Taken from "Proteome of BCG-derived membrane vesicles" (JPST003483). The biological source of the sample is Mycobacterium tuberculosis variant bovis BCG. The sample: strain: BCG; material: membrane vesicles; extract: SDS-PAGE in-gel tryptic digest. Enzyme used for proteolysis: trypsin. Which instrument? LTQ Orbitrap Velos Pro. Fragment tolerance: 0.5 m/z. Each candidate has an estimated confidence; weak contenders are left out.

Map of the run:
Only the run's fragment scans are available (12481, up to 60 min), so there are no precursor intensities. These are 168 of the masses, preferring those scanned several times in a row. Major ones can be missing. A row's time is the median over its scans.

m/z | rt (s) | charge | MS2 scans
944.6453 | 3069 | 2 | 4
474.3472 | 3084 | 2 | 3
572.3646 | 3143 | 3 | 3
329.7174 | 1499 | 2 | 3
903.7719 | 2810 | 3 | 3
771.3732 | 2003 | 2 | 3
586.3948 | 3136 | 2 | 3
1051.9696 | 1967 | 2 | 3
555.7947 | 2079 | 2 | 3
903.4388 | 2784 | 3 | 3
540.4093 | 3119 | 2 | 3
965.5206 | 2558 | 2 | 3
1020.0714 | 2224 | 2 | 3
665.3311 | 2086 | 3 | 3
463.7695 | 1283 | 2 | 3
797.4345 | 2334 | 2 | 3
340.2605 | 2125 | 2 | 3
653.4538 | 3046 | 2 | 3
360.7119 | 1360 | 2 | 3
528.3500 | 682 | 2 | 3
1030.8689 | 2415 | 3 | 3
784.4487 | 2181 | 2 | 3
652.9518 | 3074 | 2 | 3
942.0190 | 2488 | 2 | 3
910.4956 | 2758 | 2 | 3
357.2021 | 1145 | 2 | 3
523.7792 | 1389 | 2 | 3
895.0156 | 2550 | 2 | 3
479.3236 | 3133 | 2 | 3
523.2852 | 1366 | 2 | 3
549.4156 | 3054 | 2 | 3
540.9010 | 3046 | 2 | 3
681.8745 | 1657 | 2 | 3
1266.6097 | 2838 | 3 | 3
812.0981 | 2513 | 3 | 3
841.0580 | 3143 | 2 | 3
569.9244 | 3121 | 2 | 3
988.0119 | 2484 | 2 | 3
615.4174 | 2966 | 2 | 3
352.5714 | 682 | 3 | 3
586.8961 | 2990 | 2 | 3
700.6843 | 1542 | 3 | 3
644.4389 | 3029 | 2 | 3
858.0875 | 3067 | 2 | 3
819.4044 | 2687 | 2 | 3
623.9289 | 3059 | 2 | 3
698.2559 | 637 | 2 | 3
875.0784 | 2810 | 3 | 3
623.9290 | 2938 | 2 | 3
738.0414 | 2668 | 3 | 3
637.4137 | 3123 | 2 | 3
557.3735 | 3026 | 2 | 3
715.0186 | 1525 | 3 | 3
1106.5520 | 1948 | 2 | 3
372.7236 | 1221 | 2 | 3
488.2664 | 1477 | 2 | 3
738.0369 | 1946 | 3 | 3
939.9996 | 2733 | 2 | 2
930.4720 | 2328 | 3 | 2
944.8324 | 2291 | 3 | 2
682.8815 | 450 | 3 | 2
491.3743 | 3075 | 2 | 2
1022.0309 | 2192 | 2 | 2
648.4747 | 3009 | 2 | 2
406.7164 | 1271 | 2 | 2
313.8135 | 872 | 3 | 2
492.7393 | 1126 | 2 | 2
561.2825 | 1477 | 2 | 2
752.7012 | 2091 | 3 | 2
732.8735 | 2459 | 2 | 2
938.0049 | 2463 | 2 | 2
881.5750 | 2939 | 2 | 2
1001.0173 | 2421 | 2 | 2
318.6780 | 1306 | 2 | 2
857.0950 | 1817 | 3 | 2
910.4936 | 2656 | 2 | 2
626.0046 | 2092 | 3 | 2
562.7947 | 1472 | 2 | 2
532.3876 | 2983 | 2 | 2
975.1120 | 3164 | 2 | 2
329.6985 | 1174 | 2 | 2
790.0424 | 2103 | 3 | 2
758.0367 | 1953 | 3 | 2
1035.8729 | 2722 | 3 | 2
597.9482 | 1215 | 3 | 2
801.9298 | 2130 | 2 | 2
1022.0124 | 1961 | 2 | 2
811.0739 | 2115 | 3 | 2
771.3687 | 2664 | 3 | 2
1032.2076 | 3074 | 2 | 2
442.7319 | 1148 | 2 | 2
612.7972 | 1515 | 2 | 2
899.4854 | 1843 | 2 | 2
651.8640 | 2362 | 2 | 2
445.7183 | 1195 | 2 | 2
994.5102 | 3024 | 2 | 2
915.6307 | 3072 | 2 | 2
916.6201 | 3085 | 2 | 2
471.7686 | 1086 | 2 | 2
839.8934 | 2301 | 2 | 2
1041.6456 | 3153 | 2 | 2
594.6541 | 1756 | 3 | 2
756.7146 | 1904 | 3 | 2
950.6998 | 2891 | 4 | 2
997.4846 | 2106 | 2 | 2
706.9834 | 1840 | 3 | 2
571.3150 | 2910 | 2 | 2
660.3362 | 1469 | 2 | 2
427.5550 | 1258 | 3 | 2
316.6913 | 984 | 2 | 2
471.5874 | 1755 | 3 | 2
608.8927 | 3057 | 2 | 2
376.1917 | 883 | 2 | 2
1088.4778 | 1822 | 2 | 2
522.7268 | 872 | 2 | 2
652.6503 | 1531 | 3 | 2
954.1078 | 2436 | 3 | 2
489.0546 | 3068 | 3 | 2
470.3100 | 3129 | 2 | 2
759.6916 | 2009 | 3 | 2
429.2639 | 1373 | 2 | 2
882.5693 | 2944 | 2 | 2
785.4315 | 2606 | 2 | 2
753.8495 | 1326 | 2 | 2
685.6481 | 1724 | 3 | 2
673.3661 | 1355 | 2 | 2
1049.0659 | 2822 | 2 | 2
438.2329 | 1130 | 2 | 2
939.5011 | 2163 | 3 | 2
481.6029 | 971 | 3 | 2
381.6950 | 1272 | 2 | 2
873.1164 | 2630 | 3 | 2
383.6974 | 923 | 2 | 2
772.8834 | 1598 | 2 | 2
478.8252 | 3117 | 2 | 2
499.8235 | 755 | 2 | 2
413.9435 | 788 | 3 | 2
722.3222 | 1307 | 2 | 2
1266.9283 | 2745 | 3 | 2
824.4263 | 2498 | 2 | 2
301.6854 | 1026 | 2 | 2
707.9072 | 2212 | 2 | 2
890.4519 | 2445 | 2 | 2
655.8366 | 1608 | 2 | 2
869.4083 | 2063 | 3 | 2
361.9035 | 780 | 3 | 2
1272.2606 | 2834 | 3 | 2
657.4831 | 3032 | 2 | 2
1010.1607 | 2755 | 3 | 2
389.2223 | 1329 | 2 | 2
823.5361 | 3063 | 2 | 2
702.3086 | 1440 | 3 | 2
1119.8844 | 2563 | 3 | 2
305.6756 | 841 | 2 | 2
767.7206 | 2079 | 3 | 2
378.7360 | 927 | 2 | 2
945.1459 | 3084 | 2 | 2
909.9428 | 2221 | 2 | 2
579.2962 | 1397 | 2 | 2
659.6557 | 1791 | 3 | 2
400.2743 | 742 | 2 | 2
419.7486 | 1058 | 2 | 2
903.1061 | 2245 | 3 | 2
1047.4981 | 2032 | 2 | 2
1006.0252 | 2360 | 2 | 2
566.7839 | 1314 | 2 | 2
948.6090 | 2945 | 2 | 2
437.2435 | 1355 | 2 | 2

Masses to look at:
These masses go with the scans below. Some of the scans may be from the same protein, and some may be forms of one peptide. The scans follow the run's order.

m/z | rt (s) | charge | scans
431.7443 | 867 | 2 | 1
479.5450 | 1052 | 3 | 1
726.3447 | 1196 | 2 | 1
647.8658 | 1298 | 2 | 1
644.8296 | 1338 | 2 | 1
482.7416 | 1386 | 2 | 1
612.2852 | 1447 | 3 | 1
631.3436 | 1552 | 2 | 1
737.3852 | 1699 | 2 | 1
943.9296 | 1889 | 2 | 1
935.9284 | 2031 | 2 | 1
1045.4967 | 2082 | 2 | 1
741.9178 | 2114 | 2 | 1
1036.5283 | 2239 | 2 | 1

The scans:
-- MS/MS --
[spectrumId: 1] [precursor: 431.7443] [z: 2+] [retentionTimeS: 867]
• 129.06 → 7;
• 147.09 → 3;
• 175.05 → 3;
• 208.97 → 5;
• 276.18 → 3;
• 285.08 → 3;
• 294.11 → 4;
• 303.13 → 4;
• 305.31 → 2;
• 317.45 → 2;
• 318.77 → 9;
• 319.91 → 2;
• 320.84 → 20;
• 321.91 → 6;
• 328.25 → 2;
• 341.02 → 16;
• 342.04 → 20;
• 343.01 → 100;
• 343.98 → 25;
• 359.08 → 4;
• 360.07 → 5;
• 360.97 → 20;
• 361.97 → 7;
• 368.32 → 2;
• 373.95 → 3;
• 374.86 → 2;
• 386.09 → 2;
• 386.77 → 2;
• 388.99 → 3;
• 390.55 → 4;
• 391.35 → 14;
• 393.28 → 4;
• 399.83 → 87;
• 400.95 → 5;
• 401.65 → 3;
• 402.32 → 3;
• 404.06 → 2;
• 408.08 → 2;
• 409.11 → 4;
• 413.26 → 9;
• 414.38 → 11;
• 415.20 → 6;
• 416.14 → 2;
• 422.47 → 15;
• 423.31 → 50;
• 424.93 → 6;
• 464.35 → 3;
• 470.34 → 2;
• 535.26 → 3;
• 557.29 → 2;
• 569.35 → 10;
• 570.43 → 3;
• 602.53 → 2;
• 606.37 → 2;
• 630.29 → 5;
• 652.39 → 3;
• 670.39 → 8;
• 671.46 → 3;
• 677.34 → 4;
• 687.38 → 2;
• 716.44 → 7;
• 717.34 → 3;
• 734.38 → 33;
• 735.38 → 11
Best match: KGAAAAVM(ox)K
Certainty: confident
Explained peaks: {"y8": 734.38, "y8+i": 735.38, "b7": 569.35, "y3": 393.28, "y7": 677.34, "y2": 294.11, "y5": 535.26, "y4": 464.35, "b7+i": 570.43, "y1": 147.09, "b4": 328.25, "y6": 606.37, "b6": 470.34}

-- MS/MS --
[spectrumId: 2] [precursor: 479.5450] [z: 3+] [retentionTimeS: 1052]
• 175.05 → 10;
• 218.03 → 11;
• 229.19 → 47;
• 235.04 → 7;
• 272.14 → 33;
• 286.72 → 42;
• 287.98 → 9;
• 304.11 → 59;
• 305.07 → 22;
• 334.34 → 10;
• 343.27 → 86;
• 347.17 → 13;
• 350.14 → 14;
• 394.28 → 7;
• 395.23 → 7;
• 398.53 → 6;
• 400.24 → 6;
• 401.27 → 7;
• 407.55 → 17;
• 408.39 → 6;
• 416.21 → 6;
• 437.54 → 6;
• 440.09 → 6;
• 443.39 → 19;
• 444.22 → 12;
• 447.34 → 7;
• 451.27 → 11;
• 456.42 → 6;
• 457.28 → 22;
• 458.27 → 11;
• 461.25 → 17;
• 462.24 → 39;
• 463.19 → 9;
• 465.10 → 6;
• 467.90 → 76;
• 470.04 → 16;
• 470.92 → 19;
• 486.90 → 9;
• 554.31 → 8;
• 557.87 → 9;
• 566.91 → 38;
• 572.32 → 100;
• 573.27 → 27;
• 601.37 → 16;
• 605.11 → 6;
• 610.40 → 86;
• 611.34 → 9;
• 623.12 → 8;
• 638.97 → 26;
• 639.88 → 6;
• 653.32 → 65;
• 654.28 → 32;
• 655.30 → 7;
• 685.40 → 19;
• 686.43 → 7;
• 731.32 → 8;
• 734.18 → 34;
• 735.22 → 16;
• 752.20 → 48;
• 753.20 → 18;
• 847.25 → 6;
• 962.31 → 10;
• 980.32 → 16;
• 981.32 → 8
Best match: C(cam)GSC(cam)SAEIN(deam)GKPR
Certainty: confident
Explained peaks: {"y5": 572.32, "y6^2": 343.27, "y11^2": 610.40, "b7": 752.20, "y6^3 or y4^2": 229.19, "y5^2": 286.72, "y10^2": 566.91, "b7-18": 734.18, "y2": 272.14, "y5+i": 573.27, "y12^2": 638.97, "y4": 457.28, "y8^2": 443.39, "y6": 685.40, "b7+i": 753.20, "y11^3 or y7^2": 407.55, "b7-18+i": 735.22, "y11-18^2": 601.37, "b9": 980.32, "b2": 218.03, "b9-18": 962.31, "y1": 175.05, "y9^2": 486.90, "y10-18^2": 557.87, "y5-18": 554.31, "b9+i": 981.32, "b6": 623.12, "y6+i": 686.43, "b4": 465.10, "y3": 400.24, "b6-18": 605.11, "b8-18": 847.25}

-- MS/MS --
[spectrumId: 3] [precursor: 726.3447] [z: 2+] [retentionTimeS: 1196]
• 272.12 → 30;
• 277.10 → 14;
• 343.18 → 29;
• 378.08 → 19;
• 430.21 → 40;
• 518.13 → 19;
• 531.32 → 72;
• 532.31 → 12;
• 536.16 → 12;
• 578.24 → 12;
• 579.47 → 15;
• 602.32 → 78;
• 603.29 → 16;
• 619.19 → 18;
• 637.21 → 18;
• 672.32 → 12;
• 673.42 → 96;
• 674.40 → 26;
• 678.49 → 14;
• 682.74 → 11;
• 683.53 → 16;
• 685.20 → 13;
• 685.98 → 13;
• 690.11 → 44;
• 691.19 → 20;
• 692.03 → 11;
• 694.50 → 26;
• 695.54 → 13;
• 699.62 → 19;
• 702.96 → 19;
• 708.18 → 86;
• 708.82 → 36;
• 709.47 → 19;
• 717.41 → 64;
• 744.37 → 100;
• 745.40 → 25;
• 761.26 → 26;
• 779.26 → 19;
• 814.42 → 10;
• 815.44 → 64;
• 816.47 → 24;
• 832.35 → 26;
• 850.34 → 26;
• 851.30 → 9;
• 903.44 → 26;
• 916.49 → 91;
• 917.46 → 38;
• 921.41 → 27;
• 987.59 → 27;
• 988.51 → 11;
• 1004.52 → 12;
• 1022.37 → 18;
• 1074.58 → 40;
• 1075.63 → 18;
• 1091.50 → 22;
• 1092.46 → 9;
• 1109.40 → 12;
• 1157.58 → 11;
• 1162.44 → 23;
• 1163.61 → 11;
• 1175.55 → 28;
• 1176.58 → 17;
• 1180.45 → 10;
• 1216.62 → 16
Best match: M(ox)ETSATAAAATSAPR
Certainty: confident
Explained peaks: {"y8": 744.37, "y7": 673.42, "y10": 916.49, "b7": 708.18, "y6": 602.32, "y5": 531.32, "prec-18^2": 717.41, "y9": 815.44, "y12": 1074.58, "y4": 430.21, "y10+i": 917.46, "y2": 272.12, "y3": 343.18, "y13": 1175.55, "y11": 987.59, "b10": 921.41, "b10-18": 903.44, "y7+i": 674.40, "b9-18": 832.35, "b9": 850.34, "b8-18": 761.26, "y8+i": 745.40, "y9+i": 816.47, "b13-18": 1162.44, "b12-18": 1091.50, "b3": 378.08, "b8": 779.26, "b5-18": 518.13, "b11": 1022.37, "b6": 637.21, "y12+i": 1075.63, "b6-18": 619.19, "y13+i": 1176.58, "y6+i": 603.29, "b2": 277.10, "b5": 536.16, "y5+i": 532.31, "b12": 1109.40, "b11-18": 1004.52, "y11+i": 988.51, "b13-18+i": 1163.61, "y13-18": 1157.58, "b13": 1180.45, "b12-18+i": 1092.46, "b9+i": 851.30}

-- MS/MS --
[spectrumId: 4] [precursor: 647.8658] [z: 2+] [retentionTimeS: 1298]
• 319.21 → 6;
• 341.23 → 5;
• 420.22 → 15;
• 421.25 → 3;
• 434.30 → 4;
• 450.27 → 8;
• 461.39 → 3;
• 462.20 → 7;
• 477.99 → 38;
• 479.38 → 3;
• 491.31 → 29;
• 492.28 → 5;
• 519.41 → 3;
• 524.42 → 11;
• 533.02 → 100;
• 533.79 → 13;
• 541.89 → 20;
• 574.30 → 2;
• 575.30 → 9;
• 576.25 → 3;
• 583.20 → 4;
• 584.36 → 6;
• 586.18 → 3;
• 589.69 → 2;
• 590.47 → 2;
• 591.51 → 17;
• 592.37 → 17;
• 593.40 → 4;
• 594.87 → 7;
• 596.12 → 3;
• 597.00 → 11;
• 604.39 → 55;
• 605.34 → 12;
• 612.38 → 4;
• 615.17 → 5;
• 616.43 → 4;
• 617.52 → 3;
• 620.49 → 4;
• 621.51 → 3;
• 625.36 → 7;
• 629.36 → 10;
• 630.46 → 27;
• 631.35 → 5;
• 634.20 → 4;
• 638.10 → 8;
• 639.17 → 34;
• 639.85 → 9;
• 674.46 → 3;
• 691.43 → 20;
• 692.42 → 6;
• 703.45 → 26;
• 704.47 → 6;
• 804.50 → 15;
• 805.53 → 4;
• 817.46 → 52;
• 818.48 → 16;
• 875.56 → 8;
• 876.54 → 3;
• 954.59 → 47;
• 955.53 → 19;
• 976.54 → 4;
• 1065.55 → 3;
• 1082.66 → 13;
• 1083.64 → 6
Best match: LVQHNVLATSGR
Certainty: confident
Explained peaks: {"y6": 604.39, "y8": 817.46, "y9": 954.59, "y9^2": 477.99, "prec-18^2": 639.17, "y5": 491.31, "y7": 703.45, "y10^2": 541.89, "b6": 691.43, "y9+i": 955.53, "b5": 592.37, "y11^2": 591.51, "y8+i": 818.48, "b7": 804.50, "y4": 420.22, "y10": 1082.66, "y6+i": 605.34, "b5-17": 575.30, "prec-17^2": 639.85, "b8": 875.56, "a4": 450.27, "b6+i": 692.42, "y7+i": 704.47, "y10+i": 1083.64, "y3": 319.21, "y5+i": 492.28, "b3": 341.23, "b7+i": 805.53, "b5+i": 593.40, "b9": 976.54, "b6-17": 674.46, "y4+i": 421.25, "y10-17": 1065.55, "b8+i": 876.54, "b4-17": 461.39, "b5-17+i": 576.25, "b5-18": 574.30}

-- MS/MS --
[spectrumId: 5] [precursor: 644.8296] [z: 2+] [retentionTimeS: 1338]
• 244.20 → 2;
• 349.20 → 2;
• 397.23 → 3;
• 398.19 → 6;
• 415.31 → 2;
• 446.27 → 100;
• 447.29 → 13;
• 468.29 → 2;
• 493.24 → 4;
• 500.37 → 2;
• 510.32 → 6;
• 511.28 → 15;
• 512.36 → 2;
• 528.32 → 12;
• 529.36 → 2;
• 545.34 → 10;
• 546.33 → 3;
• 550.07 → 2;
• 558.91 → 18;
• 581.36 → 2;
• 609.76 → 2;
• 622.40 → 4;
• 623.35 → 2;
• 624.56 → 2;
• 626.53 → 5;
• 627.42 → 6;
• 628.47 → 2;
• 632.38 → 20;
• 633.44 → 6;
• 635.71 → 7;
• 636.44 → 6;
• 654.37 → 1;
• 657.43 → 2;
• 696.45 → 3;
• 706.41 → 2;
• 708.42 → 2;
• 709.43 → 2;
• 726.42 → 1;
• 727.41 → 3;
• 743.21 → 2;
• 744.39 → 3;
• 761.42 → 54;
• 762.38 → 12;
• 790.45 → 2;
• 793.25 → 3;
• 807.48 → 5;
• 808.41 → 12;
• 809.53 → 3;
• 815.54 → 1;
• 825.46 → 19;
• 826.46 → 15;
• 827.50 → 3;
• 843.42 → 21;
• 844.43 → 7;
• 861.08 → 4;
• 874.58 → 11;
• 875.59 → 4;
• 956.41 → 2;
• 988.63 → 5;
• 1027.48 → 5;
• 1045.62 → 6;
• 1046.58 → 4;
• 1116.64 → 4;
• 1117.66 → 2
Best match: TAAGNIESVPSSR
Certainty: confident
Explained peaks: {"y4": 446.27, "y7": 761.42, "b9": 843.42, "y6": 632.38, "b9-18": 825.46, "y11^2": 558.91, "b6-17": 511.28, "y4+i": 447.29, "y7+i": 762.38, "b6": 528.32, "y8": 874.58, "y5": 545.34, "b9+i": 844.43, "y10": 1045.62, "b5-17": 398.19, "b6-18": 510.32, "y6+i": 633.44, "y9": 988.63, "y10+i": 1046.58, "y8+i": 875.59, "y11": 1116.64, "b8-17": 727.41, "y5+i": 546.33, "b5-18": 397.23, "b6-17+i": 512.36, "b7": 657.43, "b6+i": 529.36, "y11+i": 1117.66, "y3": 349.20, "b8-18": 726.42}

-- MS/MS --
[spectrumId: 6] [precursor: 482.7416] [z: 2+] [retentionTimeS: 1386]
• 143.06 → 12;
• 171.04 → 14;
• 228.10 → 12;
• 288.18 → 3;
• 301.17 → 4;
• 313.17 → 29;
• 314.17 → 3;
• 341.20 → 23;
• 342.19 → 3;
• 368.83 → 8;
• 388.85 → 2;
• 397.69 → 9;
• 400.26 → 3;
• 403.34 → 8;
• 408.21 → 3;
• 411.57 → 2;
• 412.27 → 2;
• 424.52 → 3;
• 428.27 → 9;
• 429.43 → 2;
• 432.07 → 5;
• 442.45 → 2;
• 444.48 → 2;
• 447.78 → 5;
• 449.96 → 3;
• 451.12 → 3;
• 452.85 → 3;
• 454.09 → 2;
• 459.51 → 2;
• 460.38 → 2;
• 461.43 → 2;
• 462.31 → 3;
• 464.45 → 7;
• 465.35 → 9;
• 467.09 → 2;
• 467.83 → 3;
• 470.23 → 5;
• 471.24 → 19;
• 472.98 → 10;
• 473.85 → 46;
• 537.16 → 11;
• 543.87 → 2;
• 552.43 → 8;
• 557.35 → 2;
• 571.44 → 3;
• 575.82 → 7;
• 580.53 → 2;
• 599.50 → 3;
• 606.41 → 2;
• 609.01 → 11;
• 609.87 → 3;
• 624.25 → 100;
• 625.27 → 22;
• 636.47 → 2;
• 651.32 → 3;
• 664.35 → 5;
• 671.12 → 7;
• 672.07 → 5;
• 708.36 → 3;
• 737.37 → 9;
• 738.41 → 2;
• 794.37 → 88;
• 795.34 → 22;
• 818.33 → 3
Best match: GIGISEC(cam)TK
Certainty: confident
Explained peaks: {"y5": 624.25, "y7": 794.37, "prec-18^2": 473.85, "b4": 341.20, "y5+i": 625.27, "y7+i": 795.34, "b2": 171.04, "b3": 228.10, "a2": 143.06, "y4": 537.16, "y6": 737.37, "y7^2": 397.69, "b5": 428.27, "y3": 408.21, "b8": 818.33, "a5": 400.26, "b5+i": 429.43, "b6": 557.35, "y6+i": 738.41}

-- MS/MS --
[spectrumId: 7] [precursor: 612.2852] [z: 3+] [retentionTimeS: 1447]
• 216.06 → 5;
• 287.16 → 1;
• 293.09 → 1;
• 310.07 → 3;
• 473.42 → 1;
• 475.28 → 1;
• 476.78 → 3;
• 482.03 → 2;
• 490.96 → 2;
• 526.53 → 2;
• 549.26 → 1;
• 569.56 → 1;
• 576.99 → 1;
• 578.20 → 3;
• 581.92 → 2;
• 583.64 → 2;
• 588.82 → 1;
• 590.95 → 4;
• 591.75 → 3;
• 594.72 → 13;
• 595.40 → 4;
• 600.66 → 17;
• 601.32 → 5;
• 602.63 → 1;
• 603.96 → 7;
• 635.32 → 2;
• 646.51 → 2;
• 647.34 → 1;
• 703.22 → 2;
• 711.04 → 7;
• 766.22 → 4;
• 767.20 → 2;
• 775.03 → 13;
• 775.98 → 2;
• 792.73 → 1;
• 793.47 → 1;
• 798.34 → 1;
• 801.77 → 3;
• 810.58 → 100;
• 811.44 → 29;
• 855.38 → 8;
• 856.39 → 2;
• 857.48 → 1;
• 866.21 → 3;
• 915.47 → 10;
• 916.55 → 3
Best match: SQAQEEHGLGYC(cam)NITK
Certainty: confident
Explained peaks: {"y14^2": 810.58, "b11^2": 600.66, "y13^2": 775.03, "y7": 855.38, "y12^2": 711.04, "b2": 216.06, "b9^2": 490.96, "y5": 635.32, "y11^2": 646.51, "y7+i": 856.39}

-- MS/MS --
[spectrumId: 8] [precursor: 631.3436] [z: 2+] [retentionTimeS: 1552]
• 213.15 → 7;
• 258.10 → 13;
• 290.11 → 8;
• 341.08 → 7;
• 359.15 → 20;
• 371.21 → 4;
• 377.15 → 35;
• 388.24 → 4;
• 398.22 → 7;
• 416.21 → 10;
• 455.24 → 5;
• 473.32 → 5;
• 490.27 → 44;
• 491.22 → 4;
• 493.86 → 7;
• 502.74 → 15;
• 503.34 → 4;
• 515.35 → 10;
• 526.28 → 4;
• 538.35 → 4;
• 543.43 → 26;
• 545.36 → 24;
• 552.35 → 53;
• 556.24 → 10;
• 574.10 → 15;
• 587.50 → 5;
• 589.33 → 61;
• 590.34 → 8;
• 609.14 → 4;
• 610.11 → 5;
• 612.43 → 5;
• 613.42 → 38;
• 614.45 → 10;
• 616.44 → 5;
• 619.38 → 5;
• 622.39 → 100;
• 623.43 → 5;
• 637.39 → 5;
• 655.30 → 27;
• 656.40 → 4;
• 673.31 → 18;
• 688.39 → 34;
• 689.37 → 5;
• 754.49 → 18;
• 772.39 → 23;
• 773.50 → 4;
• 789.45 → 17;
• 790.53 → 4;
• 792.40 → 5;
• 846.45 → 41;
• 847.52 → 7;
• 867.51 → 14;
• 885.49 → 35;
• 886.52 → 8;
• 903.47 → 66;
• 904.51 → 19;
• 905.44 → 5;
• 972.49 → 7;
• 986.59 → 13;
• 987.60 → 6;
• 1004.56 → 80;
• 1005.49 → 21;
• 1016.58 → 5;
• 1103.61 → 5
Best match: SAVTGGTVVLSDR
Certainty: confident
Explained peaks: {"prec-18^2": 622.39, "y10": 1004.56, "y9": 903.47, "y5": 589.33, "y11^2": 552.35, "y4": 490.27, "y8": 846.45, "y3": 377.15, "b10": 885.49, "y6": 688.39, "b8-18": 655.30, "y11-18^2": 543.43, "b9": 772.39, "y10+i": 1005.49, "b4": 359.15, "y9+i": 904.51, "b9-18": 754.49, "b8": 673.31, "y7": 789.45, "y10^2": 502.74, "b10-18": 867.51, "y10-18": 986.59, "b3": 258.10, "b7-18": 556.24, "b5": 416.21, "y2": 290.11, "b10+i": 886.52, "y5+i": 590.34, "b5-18": 398.22, "b4-18": 341.08, "y8+i": 847.52, "b11": 972.49, "y10-18+i": 987.60, "y6+i": 689.37, "y11": 1103.61, "b6-18": 455.24, "b9+i": 773.50, "b8-18+i": 656.40, "y4+i": 491.22, "y7+i": 790.53, "a5": 388.24}

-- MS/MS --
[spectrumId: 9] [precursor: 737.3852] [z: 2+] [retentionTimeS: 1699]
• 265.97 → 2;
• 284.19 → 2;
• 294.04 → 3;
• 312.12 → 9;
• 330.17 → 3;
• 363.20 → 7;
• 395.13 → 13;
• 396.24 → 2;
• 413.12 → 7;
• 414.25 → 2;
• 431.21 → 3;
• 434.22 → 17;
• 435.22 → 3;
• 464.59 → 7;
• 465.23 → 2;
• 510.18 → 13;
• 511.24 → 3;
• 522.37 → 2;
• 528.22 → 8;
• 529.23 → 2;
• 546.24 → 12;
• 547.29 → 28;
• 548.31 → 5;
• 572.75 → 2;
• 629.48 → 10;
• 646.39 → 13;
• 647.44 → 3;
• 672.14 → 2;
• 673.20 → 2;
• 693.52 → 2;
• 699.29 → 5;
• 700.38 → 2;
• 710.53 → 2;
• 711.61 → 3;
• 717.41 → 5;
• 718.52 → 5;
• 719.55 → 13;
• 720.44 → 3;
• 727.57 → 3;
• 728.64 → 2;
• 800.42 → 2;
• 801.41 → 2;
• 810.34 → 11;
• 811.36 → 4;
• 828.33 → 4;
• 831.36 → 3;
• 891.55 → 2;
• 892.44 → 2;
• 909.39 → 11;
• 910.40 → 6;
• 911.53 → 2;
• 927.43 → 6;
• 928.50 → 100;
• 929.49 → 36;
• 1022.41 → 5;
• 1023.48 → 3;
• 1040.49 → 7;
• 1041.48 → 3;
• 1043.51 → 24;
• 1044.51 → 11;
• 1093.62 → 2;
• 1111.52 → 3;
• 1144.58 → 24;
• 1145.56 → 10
Best match: ESITDPNAVIASTR
Certainty: confident
Explained peaks: {"y9": 928.50, "y9+i": 929.49, "y5": 547.29, "y11": 1144.58, "y10": 1043.51, "y4": 434.22, "y6": 646.39, "b5": 546.24, "b9-18": 909.39, "y10+i": 1044.51, "b8-18": 810.34, "y12^2": 629.48, "y11+i": 1145.56, "b3-18": 312.12, "b5-18": 528.22, "b10": 1040.49, "b4-18": 413.12, "y3": 363.20, "b9": 927.43, "b10-18": 1022.41, "y5+i": 548.31, "y7": 717.41, "b8": 828.33, "b11": 1111.52, "y6+i": 647.44, "b10+i": 1041.48, "b3": 330.17, "b4": 431.21, "y8": 831.36, "y4+i": 435.22, "y11^2": 572.75, "y10^2": 522.37, "a8": 800.42, "b11-18": 1093.62, "b4-18+i": 414.25}

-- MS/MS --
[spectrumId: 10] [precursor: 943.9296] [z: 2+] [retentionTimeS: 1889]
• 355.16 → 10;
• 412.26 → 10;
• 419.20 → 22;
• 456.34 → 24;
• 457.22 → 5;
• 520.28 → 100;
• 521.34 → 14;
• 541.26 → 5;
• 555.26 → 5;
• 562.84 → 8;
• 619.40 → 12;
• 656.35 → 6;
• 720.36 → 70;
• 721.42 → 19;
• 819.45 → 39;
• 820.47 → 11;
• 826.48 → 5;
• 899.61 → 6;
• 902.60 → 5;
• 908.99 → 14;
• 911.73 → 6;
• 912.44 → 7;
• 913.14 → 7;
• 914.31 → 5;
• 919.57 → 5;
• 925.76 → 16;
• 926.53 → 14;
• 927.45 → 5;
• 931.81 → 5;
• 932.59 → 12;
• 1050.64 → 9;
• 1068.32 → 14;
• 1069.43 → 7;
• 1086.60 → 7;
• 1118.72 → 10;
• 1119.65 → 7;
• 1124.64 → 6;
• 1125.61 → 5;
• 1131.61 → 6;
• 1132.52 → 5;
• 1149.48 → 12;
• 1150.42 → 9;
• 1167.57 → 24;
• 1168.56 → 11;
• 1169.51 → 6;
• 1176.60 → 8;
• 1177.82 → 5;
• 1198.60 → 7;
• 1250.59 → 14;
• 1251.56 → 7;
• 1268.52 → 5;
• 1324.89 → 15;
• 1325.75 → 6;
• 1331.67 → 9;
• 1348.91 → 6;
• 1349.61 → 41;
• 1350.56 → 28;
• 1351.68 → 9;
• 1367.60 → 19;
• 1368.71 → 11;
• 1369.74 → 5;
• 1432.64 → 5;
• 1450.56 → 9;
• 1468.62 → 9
Best match: MSTFDEDEIVTVTPM(ox)R
Certainty: confident
Explained peaks: {"y4": 520.28, "y6": 720.36, "b12-18": 1349.61, "y7": 819.45, "b12-18+i": 1350.56, "b10": 1167.57, "y3": 419.20, "b12": 1367.60, "y6+i": 721.42, "b9": 1068.32, "b11-18": 1250.59, "y4+i": 521.34, "y5": 619.40, "b10-18": 1149.48, "y8": 932.59, "y7+i": 820.47, "b12+i": 1368.71, "b10+i": 1168.56, "b10-18+i": 1150.42, "b13": 1468.62, "b13-18": 1450.56, "y10": 1176.60, "b9+i": 1069.43, "b11": 1268.52}

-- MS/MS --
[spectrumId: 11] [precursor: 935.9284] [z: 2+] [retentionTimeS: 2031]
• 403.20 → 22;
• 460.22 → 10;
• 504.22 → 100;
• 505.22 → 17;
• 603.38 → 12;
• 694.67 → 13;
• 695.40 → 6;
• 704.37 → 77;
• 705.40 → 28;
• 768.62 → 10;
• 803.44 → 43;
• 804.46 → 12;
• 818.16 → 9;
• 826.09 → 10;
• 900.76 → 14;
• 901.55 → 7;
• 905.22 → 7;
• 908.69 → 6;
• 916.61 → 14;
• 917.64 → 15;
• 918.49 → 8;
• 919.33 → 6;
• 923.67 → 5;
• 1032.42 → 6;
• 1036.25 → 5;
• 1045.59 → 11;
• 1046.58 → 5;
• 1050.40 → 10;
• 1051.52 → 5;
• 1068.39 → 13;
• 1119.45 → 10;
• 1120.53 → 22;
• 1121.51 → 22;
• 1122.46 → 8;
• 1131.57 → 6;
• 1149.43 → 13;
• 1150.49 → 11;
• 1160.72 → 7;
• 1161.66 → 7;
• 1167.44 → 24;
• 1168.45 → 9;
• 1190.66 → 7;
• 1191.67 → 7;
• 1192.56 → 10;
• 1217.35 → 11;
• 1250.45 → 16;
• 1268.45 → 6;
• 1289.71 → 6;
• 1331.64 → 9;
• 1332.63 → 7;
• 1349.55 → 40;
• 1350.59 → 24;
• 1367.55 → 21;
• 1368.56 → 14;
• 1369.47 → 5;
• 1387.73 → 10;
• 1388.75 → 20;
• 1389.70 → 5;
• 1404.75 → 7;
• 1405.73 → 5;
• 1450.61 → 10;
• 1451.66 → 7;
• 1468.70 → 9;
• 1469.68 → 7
Against scan 10, the neutral mass is about 16.00 Da lighter. Recurring here: that scan's b9, b10, b11, b12 and b13. Shifted by that mass: that scan's y3 to 403.20, y4 to 504.22, y5 to 603.38, y6 to 704.37, y7 to 803.44.
Best match: MSTFDEDEIVTVTPMR
Certainty: confident
Explained peaks: {"y4": 504.22, "y6": 704.37, "y7": 803.44, "b12-18": 1349.55, "y6+i": 705.40, "b10": 1167.44, "b12-18+i": 1350.59, "y3": 403.20, "b12": 1367.55, "y4+i": 505.22, "b11-18": 1250.45, "y8": 916.61, "b12+i": 1368.56, "b9": 1068.39, "b10-18": 1149.43, "y5": 603.38, "y7+i": 804.46, "y9": 1045.59, "b10-18+i": 1150.49, "b9-18": 1050.40, "b13-18": 1450.61, "y12-17": 1387.73, "b10+i": 1168.45, "b13": 1468.70, "y10": 1160.72, "y12": 1404.75, "b13+i": 1469.68, "b11": 1268.45, "y11": 1289.71, "b9-18+i": 1051.52, "y9+i": 1046.58, "y12+i": 1405.73}

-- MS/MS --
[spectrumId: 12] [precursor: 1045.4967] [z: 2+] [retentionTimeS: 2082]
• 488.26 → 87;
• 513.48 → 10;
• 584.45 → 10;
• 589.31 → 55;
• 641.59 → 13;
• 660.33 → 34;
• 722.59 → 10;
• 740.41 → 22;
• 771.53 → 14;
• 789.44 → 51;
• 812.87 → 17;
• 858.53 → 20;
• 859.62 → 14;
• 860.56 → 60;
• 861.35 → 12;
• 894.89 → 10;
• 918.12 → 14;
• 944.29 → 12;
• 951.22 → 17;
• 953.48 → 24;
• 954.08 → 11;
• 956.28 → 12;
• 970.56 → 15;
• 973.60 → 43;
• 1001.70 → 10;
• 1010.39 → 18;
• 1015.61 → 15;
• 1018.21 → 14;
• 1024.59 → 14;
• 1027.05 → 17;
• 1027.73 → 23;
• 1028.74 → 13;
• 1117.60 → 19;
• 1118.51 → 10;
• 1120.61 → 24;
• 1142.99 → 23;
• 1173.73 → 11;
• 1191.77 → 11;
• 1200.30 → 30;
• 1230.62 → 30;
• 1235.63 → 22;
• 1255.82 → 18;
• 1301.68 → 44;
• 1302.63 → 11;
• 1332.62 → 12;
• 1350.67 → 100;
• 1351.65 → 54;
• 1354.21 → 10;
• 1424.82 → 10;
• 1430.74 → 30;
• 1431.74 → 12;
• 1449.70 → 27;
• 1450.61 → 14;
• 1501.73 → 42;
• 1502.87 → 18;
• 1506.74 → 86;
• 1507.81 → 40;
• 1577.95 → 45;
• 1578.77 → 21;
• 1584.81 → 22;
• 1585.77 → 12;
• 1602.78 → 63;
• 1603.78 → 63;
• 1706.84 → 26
Best match: AIAQEAGVDDFLAEATPEDK
Certainty: confident
Explained peaks: {"y12": 1350.67, "y4": 488.26, "y14": 1506.74, "b16": 1602.78, "b16+i": 1603.78, "y8": 860.56, "y5": 589.31, "y12+i": 1351.65, "y7": 789.44, "y15": 1577.95, "b13": 1301.68, "y9": 973.60, "b15": 1501.73, "y14+i": 1507.81, "y6": 660.33, "b14": 1430.74, "b12": 1230.62, "y13": 1449.70, "y16": 1706.84, "y10": 1120.61, "b10-17 or y18^2": 953.48, "y11": 1235.63, "b16-18": 1584.81, "b8": 740.41, "y15+i": 1578.77, "b11": 1117.60, "b15+i": 1502.87, "b10": 970.56, "y17^2": 918.12, "y13+i": 1450.61, "y12-18": 1332.62, "b13+i": 1302.63, "b6": 584.45, "b11+i": 1118.51}

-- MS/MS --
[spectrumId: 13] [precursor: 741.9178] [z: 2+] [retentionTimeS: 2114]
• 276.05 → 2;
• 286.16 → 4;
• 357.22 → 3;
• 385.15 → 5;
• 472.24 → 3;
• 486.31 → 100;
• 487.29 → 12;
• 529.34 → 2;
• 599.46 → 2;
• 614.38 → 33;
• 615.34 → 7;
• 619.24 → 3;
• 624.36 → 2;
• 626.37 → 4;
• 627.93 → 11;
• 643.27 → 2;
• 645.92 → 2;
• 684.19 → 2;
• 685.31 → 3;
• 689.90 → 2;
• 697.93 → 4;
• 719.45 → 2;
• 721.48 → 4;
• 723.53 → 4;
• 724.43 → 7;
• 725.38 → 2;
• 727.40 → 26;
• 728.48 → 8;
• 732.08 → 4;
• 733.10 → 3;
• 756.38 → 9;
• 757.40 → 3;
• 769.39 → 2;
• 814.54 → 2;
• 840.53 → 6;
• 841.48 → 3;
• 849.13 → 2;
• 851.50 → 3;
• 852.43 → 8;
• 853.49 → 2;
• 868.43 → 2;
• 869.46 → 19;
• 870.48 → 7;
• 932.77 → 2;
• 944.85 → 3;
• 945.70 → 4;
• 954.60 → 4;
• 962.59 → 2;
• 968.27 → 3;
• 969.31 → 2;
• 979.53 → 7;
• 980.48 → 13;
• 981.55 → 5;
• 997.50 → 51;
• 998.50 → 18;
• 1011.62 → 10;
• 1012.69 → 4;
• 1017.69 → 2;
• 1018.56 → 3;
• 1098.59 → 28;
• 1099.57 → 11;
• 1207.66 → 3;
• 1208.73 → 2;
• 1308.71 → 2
Best match: DIGVSGNLLQPLTR
Certainty: confident
Explained peaks: {"y4": 486.31, "b10": 997.50, "y5": 614.38, "y10": 1098.59, "y6": 727.40, "b9": 869.46, "b10+i": 998.50, "b10-17": 980.48, "y4+i": 487.29, "y10+i": 1099.57, "y12^2": 627.93, "y9": 1011.62, "b8": 756.38, "b9-17": 852.43, "b9+i": 870.48, "b10-18": 979.53, "y7": 840.53, "b10-17+i": 981.55, "b4": 385.15, "b3": 286.16, "y8": 954.60, "y9+i": 1012.69, "b9-18": 851.50, "a4": 357.22, "b8+i": 757.40, "b12": 1207.66, "b5": 472.24, "y11^2": 599.46, "b13": 1308.71, "b7": 643.27, "b9-17+i": 853.49, "b12+i": 1208.73, "b6": 529.34}

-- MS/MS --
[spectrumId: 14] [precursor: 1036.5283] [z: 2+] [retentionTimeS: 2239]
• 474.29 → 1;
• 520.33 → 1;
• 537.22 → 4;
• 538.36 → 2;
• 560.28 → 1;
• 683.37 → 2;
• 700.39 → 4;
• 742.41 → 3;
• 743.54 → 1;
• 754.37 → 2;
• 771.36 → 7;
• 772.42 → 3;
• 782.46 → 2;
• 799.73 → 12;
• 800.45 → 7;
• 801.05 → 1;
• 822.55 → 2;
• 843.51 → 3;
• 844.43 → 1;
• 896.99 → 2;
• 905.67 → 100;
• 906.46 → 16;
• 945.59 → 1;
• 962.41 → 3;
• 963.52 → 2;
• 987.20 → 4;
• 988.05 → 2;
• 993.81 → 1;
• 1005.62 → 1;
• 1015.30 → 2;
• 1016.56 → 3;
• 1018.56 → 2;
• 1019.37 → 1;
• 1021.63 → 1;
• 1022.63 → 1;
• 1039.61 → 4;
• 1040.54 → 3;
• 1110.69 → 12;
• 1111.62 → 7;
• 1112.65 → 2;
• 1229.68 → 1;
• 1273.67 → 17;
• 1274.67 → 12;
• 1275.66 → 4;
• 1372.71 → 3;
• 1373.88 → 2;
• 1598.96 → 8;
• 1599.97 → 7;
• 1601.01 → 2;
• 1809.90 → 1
Best match: VYPNPEVYAPVTGFYSLR
Certainty: confident
Explained peaks: {"y16^2": 905.67, "y11": 1273.67, "y14^2": 799.73, "y10": 1110.69, "y11+i": 1274.67, "y14": 1598.96, "a7": 771.36, "y14+i": 1599.97, "y10+i": 1111.62, "y17^2": 987.20, "y9": 1039.61, "b6": 700.39, "y12": 1372.71, "b8": 962.41, "y9+i": 1040.54, "y7": 843.51, "b9-17": 1016.56, "y6": 742.41, "y4": 538.36, "y12+i": 1373.88, "b7-17": 782.46, "b8+i": 963.52, "b6-17": 683.37, "y9-18": 1021.63, "y6+i": 743.54, "y7+i": 844.43, "b4": 474.29, "b11": 1229.68}

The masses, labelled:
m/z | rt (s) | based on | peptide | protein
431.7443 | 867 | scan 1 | KGAAAAVM(ox)K | kdpB
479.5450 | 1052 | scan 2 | C(cam)GSC(cam)SAEIN(deam)GKPR | Succinate dehydrogenase (A0A655AIK4)
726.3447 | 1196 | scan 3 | M(ox)ETSATAAAATSAPR | kdpB
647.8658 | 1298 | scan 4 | LVQHNVLATSGR | kdpB
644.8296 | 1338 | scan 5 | TAAGNIESVPSSR | kdpB
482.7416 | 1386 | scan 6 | GIGISEC(cam)TK | Integral membrane protein (A0A654T5Y8)
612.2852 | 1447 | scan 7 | SQAQEEHGLGYC(cam)NITK | Succinate dehydrogenase (A0A655AIK4)
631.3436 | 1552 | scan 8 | SAVTGGTVVLSDR | kdpB
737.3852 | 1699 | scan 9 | ESITDPNAVIASTR | Integral membrane protein (A0A654T5Y8)
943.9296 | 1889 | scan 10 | MSTFDEDEIVTVTPM(ox)R | Succinate dehydrogenase (A0A655AIK4)
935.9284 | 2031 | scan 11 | MSTFDEDEIVTVTPMR | Succinate dehydrogenase (A0A655AIK4)
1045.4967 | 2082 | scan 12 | AIAQEAGVDDFLAEATPEDK | kdpB
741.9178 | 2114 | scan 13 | DIGVSGNLLQPLTR | Integral membrane protein (A0A654T5Y8)
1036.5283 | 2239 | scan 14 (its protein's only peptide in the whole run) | VYPNPEVYAPVTGFYSLR | pbpA (rests on one peptide)

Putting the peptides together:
- Scans 1, 3, 4, 5, 8 and 12: 6 peptides of Potassium-transporting ATPase ATP-binding subunit (kdpB, P9WPU3). These scans cover residues 6-20, 130-142, 191-203, 299-310, 417-425 and 507-526 of its 709 residues.
- Scans 2, 7, 10 and 11: 3 peptides of Succinate dehydrogenase (frdB_2, A0A655AIK4). These scans cover residues 58-70, 77-92 and 191-206 of its 248 residues.
- Scans 6, 9 and 13: 3 peptides of Integral membrane protein (ERS007681_00873, A0A654T5Y8). These scans cover residues 7-20, 343-351 and 455-468 of its 795 residues.